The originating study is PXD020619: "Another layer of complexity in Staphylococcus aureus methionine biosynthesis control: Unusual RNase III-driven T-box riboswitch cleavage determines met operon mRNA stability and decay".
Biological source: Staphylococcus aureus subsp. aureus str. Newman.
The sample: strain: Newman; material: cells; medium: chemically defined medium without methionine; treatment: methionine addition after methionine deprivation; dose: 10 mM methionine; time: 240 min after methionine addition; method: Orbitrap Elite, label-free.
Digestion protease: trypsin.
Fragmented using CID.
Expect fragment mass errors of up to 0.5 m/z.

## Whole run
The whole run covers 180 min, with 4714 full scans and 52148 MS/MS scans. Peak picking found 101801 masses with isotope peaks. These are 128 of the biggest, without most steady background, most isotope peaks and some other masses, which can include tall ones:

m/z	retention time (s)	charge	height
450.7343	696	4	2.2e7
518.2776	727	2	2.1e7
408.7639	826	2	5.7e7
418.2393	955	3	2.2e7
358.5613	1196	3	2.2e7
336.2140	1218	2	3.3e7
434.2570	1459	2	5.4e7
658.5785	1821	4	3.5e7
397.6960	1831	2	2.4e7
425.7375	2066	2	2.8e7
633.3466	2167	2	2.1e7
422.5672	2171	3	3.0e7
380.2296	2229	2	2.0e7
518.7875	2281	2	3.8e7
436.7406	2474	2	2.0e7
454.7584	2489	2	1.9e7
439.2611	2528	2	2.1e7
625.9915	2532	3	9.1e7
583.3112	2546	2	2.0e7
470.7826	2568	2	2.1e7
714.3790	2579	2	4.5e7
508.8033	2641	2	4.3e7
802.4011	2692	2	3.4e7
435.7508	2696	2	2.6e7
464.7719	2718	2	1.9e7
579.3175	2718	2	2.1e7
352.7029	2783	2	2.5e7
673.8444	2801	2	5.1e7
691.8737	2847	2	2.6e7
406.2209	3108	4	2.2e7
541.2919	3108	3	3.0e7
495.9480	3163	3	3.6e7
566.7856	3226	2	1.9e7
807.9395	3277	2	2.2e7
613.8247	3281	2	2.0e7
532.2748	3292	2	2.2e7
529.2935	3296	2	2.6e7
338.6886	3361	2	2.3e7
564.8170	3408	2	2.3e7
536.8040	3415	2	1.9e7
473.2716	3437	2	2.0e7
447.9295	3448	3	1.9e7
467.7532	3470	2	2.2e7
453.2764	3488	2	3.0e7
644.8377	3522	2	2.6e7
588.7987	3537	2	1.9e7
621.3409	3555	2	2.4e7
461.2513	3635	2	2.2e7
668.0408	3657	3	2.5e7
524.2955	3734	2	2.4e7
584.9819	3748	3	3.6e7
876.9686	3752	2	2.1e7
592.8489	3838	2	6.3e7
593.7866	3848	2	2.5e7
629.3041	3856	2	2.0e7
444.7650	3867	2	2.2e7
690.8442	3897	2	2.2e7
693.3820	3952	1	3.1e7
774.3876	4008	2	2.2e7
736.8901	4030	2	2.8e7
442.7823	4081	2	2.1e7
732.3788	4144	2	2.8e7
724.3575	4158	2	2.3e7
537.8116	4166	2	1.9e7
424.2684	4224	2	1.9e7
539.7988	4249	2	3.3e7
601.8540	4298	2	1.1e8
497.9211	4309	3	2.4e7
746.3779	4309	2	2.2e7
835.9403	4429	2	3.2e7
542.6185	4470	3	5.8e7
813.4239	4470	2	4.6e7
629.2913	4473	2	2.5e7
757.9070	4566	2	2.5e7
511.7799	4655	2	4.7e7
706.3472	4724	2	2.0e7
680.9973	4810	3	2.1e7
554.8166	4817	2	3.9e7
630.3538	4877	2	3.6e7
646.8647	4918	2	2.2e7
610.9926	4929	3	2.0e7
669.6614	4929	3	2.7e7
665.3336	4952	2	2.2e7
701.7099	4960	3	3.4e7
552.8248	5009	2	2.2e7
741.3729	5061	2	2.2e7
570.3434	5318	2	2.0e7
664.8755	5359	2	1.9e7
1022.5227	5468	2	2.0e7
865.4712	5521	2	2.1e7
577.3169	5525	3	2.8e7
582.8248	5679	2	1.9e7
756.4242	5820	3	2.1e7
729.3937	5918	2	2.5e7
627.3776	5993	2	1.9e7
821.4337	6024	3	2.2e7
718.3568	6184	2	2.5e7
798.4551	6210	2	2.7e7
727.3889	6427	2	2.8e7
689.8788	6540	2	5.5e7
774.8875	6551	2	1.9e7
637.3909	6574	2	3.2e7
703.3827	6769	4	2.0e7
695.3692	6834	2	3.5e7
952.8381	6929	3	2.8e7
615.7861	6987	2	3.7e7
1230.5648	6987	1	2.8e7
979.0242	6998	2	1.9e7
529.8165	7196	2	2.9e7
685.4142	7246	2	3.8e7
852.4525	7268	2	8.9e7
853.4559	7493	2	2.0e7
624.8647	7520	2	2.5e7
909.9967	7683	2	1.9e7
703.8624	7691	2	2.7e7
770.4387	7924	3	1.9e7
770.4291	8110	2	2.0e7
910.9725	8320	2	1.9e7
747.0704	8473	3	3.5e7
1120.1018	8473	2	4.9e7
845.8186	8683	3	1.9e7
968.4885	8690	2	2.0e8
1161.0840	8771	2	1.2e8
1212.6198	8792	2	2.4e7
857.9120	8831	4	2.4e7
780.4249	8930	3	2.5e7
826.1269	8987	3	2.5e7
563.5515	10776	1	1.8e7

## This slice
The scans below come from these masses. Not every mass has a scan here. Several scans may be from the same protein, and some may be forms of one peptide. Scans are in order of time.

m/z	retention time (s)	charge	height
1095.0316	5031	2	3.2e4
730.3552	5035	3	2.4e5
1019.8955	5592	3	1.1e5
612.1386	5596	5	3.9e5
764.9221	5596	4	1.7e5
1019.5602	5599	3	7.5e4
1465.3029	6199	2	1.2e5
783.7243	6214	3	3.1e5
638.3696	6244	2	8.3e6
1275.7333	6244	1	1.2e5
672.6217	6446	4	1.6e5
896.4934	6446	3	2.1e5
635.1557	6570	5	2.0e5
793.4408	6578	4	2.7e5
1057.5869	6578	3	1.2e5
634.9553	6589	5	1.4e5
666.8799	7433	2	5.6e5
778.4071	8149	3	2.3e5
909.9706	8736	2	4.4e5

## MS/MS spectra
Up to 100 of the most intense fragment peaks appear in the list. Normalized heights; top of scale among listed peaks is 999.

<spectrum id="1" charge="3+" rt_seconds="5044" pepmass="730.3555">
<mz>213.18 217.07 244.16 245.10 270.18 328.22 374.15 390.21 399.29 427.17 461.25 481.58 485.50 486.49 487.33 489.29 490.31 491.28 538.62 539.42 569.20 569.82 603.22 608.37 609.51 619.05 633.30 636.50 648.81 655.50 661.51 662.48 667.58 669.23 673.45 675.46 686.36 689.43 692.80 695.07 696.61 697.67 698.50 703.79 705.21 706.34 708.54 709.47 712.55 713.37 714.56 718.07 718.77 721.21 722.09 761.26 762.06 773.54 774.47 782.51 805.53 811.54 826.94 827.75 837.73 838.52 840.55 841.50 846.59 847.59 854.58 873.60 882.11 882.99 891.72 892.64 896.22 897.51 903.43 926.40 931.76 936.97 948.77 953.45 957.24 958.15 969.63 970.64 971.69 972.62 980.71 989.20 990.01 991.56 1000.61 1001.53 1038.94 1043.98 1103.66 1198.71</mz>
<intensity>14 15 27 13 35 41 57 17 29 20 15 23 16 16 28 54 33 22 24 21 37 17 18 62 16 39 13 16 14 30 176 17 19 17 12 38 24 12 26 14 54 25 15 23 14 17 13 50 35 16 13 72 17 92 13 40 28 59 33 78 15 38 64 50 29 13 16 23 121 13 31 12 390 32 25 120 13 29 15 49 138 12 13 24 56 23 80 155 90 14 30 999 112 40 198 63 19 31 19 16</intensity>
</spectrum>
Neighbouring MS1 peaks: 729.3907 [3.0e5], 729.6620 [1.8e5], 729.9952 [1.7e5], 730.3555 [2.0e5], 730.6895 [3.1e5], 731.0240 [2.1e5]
Fragment matches:
569.20: y9^2
619.05: y10^2 +V
675.46: y11^2 +I
846.59: y14^2 +QDV
882.11: y15^2 +A
931.76: y16^2 +V
989.20: y17^2 +D
328.22: b3 +LVD
953.45: b9
Peptide matches:
- LVDVAQDVIVREEDC(cam)GTDR (almost certain, 99%)
From: DNA-directed RNA polymerase subunit beta' (rpoC, P60284)

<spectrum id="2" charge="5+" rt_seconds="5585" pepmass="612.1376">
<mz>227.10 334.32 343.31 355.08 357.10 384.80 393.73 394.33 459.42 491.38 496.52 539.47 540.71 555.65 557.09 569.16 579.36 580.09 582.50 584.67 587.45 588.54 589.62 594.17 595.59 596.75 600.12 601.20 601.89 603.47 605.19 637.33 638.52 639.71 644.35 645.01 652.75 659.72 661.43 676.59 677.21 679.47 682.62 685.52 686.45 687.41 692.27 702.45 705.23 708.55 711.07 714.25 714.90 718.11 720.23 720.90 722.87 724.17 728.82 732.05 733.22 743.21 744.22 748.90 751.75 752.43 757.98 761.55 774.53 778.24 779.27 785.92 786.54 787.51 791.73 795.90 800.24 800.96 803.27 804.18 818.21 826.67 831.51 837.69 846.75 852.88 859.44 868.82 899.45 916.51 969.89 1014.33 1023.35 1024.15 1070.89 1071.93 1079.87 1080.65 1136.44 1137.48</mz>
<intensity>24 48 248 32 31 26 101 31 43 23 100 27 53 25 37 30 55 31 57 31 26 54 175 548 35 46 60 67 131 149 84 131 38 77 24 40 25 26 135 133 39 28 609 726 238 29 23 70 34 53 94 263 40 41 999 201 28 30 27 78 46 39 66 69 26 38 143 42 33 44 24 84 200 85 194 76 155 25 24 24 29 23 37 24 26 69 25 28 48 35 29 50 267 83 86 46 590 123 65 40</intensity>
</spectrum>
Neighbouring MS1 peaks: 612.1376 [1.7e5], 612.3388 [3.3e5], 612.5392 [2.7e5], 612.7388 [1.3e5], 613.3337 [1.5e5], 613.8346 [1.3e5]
Fragment matches:
459.42: y4
588.54: y5 +E
685.52: y6 +P
343.31: y6^2
786.54: y7 +T
393.73: y7^2
637.33: b5
605.19: b10^2
661.43: b11^2 +I
1023.35: b17^2
682.62: b17^3
1079.87: b18^2 +L
720.23: b18^3
757.98: b19^3 +I
791.73: b20^3 +T
1070.89: b18-H2O^2
638.52: b5 M+1
686.45: y6 M+1
787.51: y7 M+1
Peptide matches:
- ETIRHPETDEIIIRPDELITPEIAKK (almost certain, 99%)
From: DNA-directed RNA polymerase subunit beta' (rpoC, P60284)

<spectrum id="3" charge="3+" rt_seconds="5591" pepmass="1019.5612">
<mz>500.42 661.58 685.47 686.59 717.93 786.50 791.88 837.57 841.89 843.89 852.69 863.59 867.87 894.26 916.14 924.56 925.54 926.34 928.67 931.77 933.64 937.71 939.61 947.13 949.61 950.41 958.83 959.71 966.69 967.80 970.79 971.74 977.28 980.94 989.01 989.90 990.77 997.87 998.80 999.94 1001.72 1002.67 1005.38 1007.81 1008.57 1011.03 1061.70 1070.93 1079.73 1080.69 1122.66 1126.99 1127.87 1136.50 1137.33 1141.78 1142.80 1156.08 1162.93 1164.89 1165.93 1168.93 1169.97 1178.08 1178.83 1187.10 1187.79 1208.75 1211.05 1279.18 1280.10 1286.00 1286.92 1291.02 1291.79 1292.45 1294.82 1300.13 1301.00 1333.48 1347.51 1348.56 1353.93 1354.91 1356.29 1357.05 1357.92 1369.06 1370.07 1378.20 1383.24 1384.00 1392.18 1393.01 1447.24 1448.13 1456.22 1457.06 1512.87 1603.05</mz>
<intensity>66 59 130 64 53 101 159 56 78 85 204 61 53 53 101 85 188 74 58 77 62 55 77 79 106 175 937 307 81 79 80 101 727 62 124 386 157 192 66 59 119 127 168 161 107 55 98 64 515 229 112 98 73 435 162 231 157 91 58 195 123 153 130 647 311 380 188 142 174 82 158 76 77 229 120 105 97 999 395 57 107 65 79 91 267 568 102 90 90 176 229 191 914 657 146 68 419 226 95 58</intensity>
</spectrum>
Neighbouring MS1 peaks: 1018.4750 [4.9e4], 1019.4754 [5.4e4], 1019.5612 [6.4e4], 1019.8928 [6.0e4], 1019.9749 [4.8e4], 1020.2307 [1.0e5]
The same neutral mass as scan 2, in a different charge state and at about the same time. Recurring here: that scan's b11^2, b18^2, y6 and y7.
Fragment matches:
685.47: y6
786.50: y7 +T
1141.78: y10 +ELI
1353.93: y12 +PD
925.54: y16^2
989.90: y17^2 +E
1211.05: y21^2
1279.18: y22^2 +H
1357.05: y23^2 +R
500.42: b4
863.59: b7 +HPE
1208.75: b10 +TDE
661.58: b11^2 +I
717.93: b12^2 +I
852.69: b14^2 +IR
958.83: b16^2 +PD
1079.73: b18^2 +EL
1136.50: b19^2 +I
1187.10: b20^2 +T
1300.13: b22^2 +PE
1356.29: b23^2 +I
1392.18: b24^2 +A
1456.22: b25^2 +K
949.61: b16-H2O^2
686.59: y6 M+1
1142.80: y10 M+1
Peptide matches:
- ETIRHPETDEIIIRPDELITPEIAKK (almost certain, 99%)
From: DNA-directed RNA polymerase subunit beta' (rpoC, P60284)

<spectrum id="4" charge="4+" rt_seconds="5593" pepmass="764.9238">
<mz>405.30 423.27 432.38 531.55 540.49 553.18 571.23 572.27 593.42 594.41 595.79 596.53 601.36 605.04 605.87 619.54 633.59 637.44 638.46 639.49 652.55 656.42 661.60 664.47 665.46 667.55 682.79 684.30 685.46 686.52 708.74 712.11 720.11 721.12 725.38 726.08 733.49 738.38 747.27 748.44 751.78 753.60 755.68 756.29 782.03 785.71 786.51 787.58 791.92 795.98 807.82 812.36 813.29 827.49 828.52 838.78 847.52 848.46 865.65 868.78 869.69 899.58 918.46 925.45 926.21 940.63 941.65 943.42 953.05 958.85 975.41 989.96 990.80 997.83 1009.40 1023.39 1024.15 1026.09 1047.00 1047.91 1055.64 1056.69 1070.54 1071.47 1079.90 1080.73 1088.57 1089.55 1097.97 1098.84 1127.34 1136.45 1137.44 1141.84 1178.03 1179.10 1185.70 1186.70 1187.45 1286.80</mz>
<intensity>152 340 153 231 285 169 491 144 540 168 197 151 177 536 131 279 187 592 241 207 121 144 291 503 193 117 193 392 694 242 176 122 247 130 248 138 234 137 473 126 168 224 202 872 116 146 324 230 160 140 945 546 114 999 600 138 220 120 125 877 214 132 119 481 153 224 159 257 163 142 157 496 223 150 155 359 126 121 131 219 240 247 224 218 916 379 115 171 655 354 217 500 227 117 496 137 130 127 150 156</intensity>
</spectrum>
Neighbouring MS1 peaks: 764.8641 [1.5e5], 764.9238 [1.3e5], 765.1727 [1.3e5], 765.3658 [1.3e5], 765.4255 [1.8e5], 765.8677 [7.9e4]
Same neutral mass as scan 3, at another charge and at about the same time. The peaks in common include scan 3's b16^2, b18^2, b19^2, y6, y7, y10, y16^2 and y17^2.
Fragment matches:
685.46: y6
786.51: y7 +T
899.58: y8 +I
1141.84: y10 +EL
755.68: y13^2 +RPD
812.36: y14^2 +I
868.78: y15^2 +I
925.45: y16^2 +I
989.96: y17^2 +E
1097.97: y19^2 +TD
807.82: y21^3 +PE
637.44: b5
432.38: b7^2 +PE
540.49: b9^2 +TD
605.04: b10^2 +E
661.60: b11^2 +I
958.85: b16^2
1023.39: b17^2 +E
1079.90: b18^2 +L
1136.45: b19^2 +I
638.46: b5 M+1
686.52: y6 M+1
Peptide matches:
- ETIRHPETDEIIIRPDELITPEIAKK (almost certain, 99%)
From: DNA-directed RNA polymerase subunit beta' (rpoC, P60284)

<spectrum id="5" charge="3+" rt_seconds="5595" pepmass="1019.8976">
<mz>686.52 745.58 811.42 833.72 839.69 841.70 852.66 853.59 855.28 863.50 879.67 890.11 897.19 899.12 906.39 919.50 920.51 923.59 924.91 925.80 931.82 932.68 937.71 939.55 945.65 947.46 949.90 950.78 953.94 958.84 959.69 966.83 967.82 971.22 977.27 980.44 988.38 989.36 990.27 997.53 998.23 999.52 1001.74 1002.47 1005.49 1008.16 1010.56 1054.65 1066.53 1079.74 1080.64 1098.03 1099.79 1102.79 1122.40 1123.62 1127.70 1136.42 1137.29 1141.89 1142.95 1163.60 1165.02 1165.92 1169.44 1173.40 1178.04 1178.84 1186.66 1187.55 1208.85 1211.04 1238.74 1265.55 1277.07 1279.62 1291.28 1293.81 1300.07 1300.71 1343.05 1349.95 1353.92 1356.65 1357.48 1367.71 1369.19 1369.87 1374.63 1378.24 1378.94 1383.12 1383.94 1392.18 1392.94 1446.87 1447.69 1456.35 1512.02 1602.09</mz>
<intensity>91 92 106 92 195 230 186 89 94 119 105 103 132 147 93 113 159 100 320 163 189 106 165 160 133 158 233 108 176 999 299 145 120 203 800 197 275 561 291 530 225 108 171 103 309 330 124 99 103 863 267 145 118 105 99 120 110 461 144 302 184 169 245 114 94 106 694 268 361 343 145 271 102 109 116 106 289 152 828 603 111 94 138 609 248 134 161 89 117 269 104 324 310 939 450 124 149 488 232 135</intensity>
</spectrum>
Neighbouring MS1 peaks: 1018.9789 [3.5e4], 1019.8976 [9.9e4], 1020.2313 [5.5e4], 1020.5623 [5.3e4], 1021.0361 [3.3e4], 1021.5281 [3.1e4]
Fragment matches:
1141.89: y10
1353.92: y12 +PD
924.91: y16^2
989.36: y17^2 +E
863.50: b7
852.66: b14^2
958.84: b16^2 +PD
1079.74: b18^2 +EL
1136.42: b19^2 +I
1186.66: b20^2 +T
1300.07: b22^2 +PE
1356.65: b23^2 +I
1392.18: b24^2 +A
1238.74: y11-H2O
947.46: b8-NH3
1142.95: y10 M+1
Peptide matches:
- ETIRHPETDEIIIRPDELITPEIAKK isolated at M+1 (almost certain, 99%)
From: DNA-directed RNA polymerase subunit beta' (rpoC, P60284)

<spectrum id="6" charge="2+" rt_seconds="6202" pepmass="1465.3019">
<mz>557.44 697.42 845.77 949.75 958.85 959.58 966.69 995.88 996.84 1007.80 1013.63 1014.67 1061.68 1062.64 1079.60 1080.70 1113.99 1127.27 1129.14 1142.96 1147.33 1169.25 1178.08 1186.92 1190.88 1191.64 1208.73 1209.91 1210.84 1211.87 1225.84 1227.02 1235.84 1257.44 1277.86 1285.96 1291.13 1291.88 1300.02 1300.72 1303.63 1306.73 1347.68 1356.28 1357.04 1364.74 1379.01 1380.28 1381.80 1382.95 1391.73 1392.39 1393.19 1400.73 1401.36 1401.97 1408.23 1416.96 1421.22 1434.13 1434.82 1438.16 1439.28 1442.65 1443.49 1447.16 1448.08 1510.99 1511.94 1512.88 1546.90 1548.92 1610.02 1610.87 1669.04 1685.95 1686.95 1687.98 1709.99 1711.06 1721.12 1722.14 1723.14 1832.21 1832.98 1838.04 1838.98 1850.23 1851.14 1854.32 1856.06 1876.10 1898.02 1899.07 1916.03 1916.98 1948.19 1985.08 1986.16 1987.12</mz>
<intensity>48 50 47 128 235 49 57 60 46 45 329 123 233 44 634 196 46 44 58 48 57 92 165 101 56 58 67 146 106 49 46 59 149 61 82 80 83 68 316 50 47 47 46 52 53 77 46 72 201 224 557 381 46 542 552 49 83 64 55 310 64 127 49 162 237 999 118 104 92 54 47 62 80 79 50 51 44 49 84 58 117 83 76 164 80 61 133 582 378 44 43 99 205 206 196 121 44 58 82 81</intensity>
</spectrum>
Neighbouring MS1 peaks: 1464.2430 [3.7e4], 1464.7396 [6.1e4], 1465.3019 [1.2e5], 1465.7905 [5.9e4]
Fragment matches:
557.44: y5
1013.63: y9
1225.84: y11 +PD
1381.80: y12 +R
1721.12: y15 +III
1850.23: y16 +E
1400.73: y24^2
1079.60: b9
1434.82: b12 +EII
1916.03: b16
1186.92: b20^2
1300.02: b22^2 +PE
1391.73: b24^2 +IA
1364.74: y12-NH3
1948.19: y17-NH3
1061.68: b9-H2O
1191.64: b10-NH3
1303.63: b11-H2O
1685.95: b14-H2O
1898.02: b16-H2O
1014.67: y9 M+1
1080.70: b9 M+1
1722.14: y15 M+1
1851.14: y16 M+1
1899.07: b16-H2O M+1
1916.98: b16 M+1
Peptide matches:
- ETIRHPETDEIIIRPDELITPEIAK isolated at M+1 (highly likely, 90%)
From: DNA-directed RNA polymerase subunit beta' (rpoC, P60284)

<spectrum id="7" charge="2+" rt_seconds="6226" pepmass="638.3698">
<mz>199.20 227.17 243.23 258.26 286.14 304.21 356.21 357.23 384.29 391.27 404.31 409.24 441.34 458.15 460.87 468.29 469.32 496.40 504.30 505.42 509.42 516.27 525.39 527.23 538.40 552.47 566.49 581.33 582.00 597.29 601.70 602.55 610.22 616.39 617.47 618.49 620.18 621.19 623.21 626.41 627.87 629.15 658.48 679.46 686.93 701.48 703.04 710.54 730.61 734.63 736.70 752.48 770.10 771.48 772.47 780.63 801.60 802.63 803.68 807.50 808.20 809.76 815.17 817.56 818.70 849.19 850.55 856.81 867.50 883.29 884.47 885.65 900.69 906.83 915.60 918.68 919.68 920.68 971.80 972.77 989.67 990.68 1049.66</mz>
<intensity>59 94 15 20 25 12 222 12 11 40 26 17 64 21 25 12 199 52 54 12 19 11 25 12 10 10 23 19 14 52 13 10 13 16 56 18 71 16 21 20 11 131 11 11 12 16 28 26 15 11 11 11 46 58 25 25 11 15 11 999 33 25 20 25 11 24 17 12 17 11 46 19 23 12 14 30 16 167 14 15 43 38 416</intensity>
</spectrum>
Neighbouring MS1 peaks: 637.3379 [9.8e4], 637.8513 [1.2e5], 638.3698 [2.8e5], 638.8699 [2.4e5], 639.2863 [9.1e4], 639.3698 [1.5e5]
Fragment matches:
496.40: y4
597.29: y5 +T
710.54: y6 +I
807.50: y7 +P
404.31: y7^2
920.68: y8 +L
460.87: y8^2
1049.66: y9 +E
525.39: y9^2
227.17: b2 +II
356.21: b3 +E
469.32: b4 +L
566.49: b5 +P
780.63: b7 +IT
391.27: y3-H2O
199.20: a2
441.34: a4
629.15: p-H2O^2
357.23: b3 M+1
Peptide matches:
- IIELPITSSFR (almost certain, 99%)
From: DNA-directed RNA polymerase subunit beta' (rpoC, P60284)

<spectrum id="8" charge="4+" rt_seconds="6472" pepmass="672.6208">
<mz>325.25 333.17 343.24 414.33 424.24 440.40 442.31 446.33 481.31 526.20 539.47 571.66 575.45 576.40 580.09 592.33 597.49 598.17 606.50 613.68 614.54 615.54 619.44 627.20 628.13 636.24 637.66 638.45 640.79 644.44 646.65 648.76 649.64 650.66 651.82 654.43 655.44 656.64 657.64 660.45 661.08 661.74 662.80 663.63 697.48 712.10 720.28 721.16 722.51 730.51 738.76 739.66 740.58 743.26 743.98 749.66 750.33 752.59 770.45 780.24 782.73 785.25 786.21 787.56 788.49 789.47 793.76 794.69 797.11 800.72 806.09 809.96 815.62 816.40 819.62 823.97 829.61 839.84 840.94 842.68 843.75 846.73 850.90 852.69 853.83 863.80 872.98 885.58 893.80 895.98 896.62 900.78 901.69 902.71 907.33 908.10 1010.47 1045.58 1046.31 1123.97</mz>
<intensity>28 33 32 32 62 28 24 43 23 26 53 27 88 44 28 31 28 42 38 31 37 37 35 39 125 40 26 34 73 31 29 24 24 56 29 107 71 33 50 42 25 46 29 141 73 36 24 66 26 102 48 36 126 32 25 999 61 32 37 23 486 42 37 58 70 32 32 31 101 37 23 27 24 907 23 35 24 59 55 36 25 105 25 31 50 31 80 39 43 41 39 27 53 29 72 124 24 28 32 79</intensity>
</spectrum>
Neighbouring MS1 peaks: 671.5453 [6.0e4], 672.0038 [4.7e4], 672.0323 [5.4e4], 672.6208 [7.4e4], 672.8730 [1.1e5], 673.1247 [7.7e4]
Fragment matches:
770.45: y6
740.58: y12^2
797.11: y13^2 +L
846.73: y14^2 +V
730.51: y19^3
749.66: y20^3 +G
782.73: y21^3 +V
816.40: y22^3 +T
343.24: b4
Peptide matches:
- AGITVGVADIVVLPDKQQILDEHEK (almost certain, 99%)
From: DNA-directed RNA polymerase subunit beta' (rpoC, P60284)

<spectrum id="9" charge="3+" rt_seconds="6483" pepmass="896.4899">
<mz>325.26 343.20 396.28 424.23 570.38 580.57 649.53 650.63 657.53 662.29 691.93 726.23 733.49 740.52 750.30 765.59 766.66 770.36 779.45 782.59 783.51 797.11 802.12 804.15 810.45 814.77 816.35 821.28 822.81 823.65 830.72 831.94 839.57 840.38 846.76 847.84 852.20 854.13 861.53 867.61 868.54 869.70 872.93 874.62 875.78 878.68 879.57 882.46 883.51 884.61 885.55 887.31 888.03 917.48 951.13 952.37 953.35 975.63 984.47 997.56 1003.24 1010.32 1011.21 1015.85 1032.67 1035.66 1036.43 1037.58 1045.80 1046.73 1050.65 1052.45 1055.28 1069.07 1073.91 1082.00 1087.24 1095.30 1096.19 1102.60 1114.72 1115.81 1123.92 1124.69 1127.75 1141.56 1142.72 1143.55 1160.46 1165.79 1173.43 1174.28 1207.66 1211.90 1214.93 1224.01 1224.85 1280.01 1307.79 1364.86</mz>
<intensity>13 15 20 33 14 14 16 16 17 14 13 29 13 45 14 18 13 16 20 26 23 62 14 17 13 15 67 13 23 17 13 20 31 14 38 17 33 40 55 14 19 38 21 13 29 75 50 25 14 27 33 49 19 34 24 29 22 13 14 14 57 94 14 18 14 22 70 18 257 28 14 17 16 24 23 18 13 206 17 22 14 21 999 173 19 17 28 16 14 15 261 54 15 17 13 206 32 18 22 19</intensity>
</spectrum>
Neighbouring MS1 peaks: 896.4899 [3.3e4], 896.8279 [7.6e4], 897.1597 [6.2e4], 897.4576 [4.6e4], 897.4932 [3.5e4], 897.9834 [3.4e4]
Fragment matches:
740.52: y12^2
797.11: y13^2 +L
1010.32: y17^2
1045.80: y18^2 +A
1095.30: y19^2 +V
1123.92: y20^2 +G
1173.43: y21^2 +V
1224.01: y22^2 +T
396.28: y3-NH3
424.23: b5-H2O
Peptide matches:
- AGITVGVADIVVLPDKQQILDEHEK (almost certain, 99%)
From: DNA-directed RNA polymerase subunit beta' (rpoC, P60284)

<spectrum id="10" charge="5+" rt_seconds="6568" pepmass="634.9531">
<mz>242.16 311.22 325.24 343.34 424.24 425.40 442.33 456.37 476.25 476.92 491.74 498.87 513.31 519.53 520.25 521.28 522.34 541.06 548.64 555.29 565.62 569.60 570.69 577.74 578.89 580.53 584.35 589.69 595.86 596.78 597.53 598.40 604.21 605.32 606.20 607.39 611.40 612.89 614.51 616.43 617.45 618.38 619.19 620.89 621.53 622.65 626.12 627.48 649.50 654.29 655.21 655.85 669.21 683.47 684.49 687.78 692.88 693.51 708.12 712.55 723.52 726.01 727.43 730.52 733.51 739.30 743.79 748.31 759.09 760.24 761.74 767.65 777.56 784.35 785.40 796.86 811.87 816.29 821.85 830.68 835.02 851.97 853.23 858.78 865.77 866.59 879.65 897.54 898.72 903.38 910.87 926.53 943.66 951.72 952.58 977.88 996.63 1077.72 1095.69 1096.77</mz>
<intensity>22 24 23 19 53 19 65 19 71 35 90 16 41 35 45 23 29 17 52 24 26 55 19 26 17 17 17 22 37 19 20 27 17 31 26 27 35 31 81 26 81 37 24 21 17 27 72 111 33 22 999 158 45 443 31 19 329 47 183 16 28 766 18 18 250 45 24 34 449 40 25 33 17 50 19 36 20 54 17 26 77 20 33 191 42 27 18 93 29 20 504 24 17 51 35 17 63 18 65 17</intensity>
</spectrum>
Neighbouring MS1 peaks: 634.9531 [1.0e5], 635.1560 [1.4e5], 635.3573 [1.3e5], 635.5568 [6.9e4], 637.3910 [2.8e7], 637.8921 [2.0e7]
Fragment matches:
627.48: y10^2
655.21: y16^3
692.88: y17^3 +L
726.01: y18^3 +V
759.09: y19^3 +V
858.78: y22^3 +ADI
910.87: y24^3 +GV
242.16: b3 +AGI
442.33: b5 +TV
598.40: b7 +GV
897.54: b10 +ADI
996.63: b11 +V
1095.69: b12 +V
325.24: b4-H2O
898.72: b10 M+1
1096.77: b12 M+1
Peptide matches:
- AGITVGVADIVVLPDKQQILDEHEKLVDR (almost certain, 99%)
From: DNA-directed RNA polymerase subunit beta' (rpoC, P60284)

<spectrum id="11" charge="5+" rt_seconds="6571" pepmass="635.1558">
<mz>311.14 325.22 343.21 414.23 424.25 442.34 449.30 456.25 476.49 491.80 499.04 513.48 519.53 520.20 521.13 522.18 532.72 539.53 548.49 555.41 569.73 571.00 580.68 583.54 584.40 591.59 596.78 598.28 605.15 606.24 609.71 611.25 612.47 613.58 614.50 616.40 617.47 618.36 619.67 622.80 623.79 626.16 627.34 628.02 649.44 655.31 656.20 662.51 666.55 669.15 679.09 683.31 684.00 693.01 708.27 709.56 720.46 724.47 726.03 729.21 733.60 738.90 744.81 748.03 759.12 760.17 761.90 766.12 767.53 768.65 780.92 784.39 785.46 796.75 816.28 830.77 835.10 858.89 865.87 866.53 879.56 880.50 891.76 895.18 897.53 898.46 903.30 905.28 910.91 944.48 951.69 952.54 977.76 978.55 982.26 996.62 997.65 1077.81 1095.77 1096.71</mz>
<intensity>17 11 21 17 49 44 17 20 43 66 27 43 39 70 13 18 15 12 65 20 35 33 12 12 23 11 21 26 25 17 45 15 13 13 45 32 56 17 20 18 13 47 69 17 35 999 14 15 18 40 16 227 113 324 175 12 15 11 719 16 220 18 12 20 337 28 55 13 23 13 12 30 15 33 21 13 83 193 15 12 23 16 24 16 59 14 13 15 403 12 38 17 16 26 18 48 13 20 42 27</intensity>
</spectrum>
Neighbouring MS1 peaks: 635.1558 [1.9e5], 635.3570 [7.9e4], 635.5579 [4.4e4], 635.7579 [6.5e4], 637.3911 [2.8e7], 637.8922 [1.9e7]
Fragment matches:
684.00: y11^2
655.31: y16^3
693.01: y17^3 +L
726.03: y18^3 +V
835.10: y21^3 +DIV
858.89: y22^3 +A
910.91: y24^3 +GV
343.21: b4
442.34: b5 +V
598.28: b7 +GV
784.39: b9 +AD
897.53: b10 +I
996.62: b11 +V
1095.77: b12 +V
424.25: b5-H2O
978.55: b11-H2O
759.12: y19^3 or y6
785.46: b9 M+1
898.46: b10 M+1
997.65: b11 M+1
1096.71: b12 M+1
Peptide matches:
- AGITVGVADIVVLPDKQQILDEHEKLVDR isolated at M+1 (almost certain, 98%)
From: DNA-directed RNA polymerase subunit beta' (rpoC, P60284)

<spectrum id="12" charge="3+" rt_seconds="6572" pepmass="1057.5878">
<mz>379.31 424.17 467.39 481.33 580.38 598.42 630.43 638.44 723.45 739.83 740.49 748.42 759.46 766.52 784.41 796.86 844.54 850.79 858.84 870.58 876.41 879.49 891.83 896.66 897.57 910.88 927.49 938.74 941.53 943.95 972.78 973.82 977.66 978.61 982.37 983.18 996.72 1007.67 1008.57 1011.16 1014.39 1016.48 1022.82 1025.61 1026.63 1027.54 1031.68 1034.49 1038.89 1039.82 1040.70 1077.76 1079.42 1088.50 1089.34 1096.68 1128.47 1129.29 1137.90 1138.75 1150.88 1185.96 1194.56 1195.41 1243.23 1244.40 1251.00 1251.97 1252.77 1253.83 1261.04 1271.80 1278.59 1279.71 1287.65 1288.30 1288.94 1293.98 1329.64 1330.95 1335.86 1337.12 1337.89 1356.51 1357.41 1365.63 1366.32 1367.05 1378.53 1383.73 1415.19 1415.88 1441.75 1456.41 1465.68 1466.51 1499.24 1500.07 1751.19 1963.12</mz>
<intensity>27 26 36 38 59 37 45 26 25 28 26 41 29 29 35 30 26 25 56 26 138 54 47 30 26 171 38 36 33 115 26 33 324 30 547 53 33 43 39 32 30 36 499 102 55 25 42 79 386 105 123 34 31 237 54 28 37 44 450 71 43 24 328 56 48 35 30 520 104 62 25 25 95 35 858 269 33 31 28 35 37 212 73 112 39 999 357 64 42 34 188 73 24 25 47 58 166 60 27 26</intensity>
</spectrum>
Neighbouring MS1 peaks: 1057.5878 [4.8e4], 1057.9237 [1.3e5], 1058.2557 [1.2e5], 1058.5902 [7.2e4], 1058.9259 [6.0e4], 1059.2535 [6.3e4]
The same neutral mass as scan 10, at another charge and at about the same time. The peaks in common include scan 10's b7, b11 and y24^3.
Fragment matches:
630.43: y5
759.46: y6 +E
896.66: y7 +H
1025.61: y8 +E
876.41: y14^2
1963.12: y16 +PD
982.37: y16^2
1038.89: y17^2 +L
1088.50: y18^2 +V
1137.90: y19^2 +V
1194.56: y20^2 +I
1251.97: y21^2 +D
1287.65: y22^2 +A
1337.12: y23^2 +V
1365.63: y24^2 +G
910.88: y24^3
1415.19: y25^2 +V
943.95: y25^3
977.66: y26^3 +T
598.42: b7
784.41: b9 +AD
996.72: b11 +IV
1499.24: b28^2
1356.51: y24-H2O^2
481.33: b6-H2O
580.38: b7-H2O
1278.59: y22-H2O^2 or y22-NH3^2
1026.63: y8 M+1
Peptide matches:
- AGITVGVADIVVLPDKQQILDEHEKLVDR (almost certain, 99%)
From: DNA-directed RNA polymerase subunit beta' (rpoC, P60284)

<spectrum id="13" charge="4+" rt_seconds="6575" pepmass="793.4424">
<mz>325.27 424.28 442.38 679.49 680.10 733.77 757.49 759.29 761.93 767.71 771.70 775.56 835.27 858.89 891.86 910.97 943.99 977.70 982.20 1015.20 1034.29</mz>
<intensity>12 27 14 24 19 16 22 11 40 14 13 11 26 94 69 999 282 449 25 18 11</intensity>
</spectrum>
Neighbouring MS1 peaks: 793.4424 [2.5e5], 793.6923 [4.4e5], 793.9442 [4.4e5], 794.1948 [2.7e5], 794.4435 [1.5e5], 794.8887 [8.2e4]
The same neutral mass as scan 12, at another charge and at about the same time. The peaks in common include that scan's y16^2, y24^3, y25^3 and y26^3.
Fragment matches:
982.20: y16^2
858.89: y22^3
891.86: y23^3 +V
910.97: y24^3 +G
943.99: y25^3 +V
977.70: y26^3 +T
424.28: b5-H2O
Peptide matches:
- AGITVGVADIVVLPDKQQILDEHEKLVDR (highly likely, 90%)
From: DNA-directed RNA polymerase subunit beta' (rpoC, P60284)

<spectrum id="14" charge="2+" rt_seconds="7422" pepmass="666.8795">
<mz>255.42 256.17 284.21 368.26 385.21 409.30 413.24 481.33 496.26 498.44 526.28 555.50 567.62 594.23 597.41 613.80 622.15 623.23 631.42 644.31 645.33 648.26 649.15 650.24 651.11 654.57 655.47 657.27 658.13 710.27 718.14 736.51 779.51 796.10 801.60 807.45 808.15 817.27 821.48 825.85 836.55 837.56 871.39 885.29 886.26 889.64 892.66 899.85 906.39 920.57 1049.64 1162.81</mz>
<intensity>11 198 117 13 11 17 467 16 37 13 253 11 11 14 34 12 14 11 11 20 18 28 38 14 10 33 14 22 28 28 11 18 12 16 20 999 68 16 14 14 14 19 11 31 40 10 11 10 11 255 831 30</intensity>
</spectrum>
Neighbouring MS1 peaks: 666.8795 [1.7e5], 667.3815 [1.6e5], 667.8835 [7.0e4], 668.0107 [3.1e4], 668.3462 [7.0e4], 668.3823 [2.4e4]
Against scan 7, the neutral mass is about 57.02 Da heavier. The peaks in common include scan 7's y4, y5, y7, y8 and y9. Shifted by that mass: scan 7's b2 to 284.21, b3 to 413.24, b4 to 526.28.
Fragment matches:
496.26: y4
597.41: y5 +T
807.45: y7 +PI
920.57: y8 +L
1049.64: y9 +E
1162.81: y10 +I
284.21: b2 +(cam)-II
413.24: b3 +E
526.28: b4 +L
256.17: a2
658.13: p-H2O^2
Peptide matches:
- (cam)-IIELPITSSFR (highly likely, 90%)
From: DNA-directed RNA polymerase subunit beta' (rpoC, P60284)

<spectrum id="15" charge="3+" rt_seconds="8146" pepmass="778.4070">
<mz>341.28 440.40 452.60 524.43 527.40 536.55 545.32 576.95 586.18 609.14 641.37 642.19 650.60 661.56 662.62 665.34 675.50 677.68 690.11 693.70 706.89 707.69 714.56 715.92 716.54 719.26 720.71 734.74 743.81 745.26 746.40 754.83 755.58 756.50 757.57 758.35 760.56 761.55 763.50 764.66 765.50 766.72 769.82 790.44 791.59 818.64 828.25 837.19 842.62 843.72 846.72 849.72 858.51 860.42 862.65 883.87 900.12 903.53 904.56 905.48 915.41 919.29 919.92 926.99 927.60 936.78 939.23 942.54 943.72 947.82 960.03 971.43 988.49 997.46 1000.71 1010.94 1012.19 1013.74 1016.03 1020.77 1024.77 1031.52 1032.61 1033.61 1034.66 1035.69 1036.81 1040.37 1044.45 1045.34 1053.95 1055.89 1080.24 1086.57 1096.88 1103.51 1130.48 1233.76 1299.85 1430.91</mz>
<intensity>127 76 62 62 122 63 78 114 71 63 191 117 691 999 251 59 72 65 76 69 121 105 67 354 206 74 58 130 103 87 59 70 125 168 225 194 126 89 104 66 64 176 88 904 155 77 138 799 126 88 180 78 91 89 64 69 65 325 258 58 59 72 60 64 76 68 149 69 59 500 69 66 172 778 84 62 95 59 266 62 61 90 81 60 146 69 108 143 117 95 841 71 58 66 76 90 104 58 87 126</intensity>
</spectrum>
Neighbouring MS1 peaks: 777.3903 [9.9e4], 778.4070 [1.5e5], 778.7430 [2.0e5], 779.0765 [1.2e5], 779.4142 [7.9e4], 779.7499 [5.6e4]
Fragment matches:
790.44: y6
903.53: y7 +I
1034.66: y8 +M
846.72: y14^2
947.82: y16^2 +SD
997.46: y17^2 +V
1053.95: y18^2 +L
341.28: b3 +(cam)-GLL
440.40: b4 +V
527.40: b5 +S
755.58: b7 +DI
586.18: b11^2
1299.85: b12 +E
650.60: b12^2
1430.91: b13 +M
715.92: b13^2
837.19: b15^2 +IE
1080.24: b19^2
576.95: b11-H2O^2
641.37: b12-H2O^2
706.89: b13-H2O^2
763.50: b14-H2O^2
661.56: y5 or y11^2
791.59: y6 M+1
1035.69: y8 M+1
Peptide matches:
- (cam)-GLLVSDIKEGTEMIEPFIER (more likely than not, 70%)
From: DNA-directed RNA polymerase subunit beta' (rpoC, P60284), if the peptide is right

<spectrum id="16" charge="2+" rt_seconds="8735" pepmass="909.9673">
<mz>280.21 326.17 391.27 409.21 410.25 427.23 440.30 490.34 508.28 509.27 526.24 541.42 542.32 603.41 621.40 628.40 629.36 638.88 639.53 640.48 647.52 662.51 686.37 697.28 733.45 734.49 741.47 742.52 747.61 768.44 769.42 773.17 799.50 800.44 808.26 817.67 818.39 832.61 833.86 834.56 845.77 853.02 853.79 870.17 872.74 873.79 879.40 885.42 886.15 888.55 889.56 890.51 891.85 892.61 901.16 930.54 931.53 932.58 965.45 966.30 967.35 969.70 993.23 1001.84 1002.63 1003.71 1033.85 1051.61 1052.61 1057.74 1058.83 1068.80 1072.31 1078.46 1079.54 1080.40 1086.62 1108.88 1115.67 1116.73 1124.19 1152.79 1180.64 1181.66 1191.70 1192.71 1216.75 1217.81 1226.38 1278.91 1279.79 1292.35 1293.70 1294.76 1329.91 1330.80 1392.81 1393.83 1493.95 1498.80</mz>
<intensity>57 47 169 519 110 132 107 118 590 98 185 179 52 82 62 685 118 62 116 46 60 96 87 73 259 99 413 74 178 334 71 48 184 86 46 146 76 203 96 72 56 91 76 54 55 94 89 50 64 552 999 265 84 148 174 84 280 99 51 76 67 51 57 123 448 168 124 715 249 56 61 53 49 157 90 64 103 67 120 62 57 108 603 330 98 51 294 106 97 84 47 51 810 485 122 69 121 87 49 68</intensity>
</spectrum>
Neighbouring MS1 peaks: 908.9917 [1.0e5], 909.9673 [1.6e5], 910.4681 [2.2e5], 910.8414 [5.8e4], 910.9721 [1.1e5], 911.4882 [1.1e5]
Fragment matches:
440.30: y4
541.42: y5 +T
628.40: y6 +S
741.47: y7 +I
888.55: y8 +F
1051.61: y9 +Y
1180.64: y10 +E
1293.70: y11 +L
647.52: y11^2
1392.81: y12 +V
1493.95: y13 +T
747.61: y13^2
832.61: y15^2 +GL
326.17: b3 +(+26)-EGL
427.23: b4 +T
639.53: b6 +VL
768.44: b7 +E
931.53: b8 +Y
1191.70: b10 +FI
409.21: b4-H2O
508.28: b5-H2O
621.40: b6-H2O
1498.80: b13-H2O
526.24: b5 or y9^2
901.16: p-H2O^2
410.25: b4-H2O M+1
509.27: b5-H2O M+1
542.32: y5 M+1
629.36: y6 M+1
640.48: b6 M+1
742.52: y7 M+1
769.42: b7 M+1
932.58: b8 M+1
1052.61: y9 M+1
1181.66: y10 M+1
1192.71: b10 M+1
1294.76: y11 M+1
1393.83: y12 M+1
Peptide matches:
- (+26)-EGLTVLEYFISTHGAR (highly likely, 90%)
From: DNA-directed RNA polymerase subunit beta' (rpoC, P60284)

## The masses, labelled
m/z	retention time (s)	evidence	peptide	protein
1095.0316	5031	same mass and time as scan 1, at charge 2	LVDVAQDVIVREEDC(cam)GTDR	rpoC
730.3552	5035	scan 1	LVDVAQDVIVREEDC(cam)GTDR	rpoC
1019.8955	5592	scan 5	ETIRHPETDEIIIRPDELITPEIAKK isolated at M+1	rpoC
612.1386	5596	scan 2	ETIRHPETDEIIIRPDELITPEIAKK	rpoC
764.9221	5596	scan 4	ETIRHPETDEIIIRPDELITPEIAKK	rpoC
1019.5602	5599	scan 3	ETIRHPETDEIIIRPDELITPEIAKK	rpoC
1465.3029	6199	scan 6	ETIRHPETDEIIIRPDELITPEIAK isolated at M+1	rpoC
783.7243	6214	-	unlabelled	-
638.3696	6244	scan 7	IIELPITSSFR	rpoC
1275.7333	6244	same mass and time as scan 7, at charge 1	IIELPITSSFR	rpoC
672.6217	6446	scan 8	AGITVGVADIVVLPDKQQILDEHEK	rpoC
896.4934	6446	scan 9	AGITVGVADIVVLPDKQQILDEHEK	rpoC
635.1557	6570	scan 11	AGITVGVADIVVLPDKQQILDEHEKLVDR isolated at M+1	rpoC
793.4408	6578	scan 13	AGITVGVADIVVLPDKQQILDEHEKLVDR	rpoC
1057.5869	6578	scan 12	AGITVGVADIVVLPDKQQILDEHEKLVDR	rpoC
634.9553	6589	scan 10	AGITVGVADIVVLPDKQQILDEHEKLVDR	rpoC
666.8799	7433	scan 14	(cam)-IIELPITSSFR	rpoC
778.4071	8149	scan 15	(cam)-GLLVSDIKEGTEMIEPFIER (uncertain)	rpoC, if the peptide is right
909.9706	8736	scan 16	(+26)-EGLTVLEYFISTHGAR	rpoC

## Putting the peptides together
- Scans 1, 2, 3, 4, 5, 6, 7, 8, 9, 10, 11, 12, 13, 14 and 16: 7 peptides of DNA-directed RNA polymerase subunit beta' (rpoC, P60284). These scans cover residues 658-686, 762-788, 808-826 and 854-879 of its 1207 residues. Scan 15 may belong here too.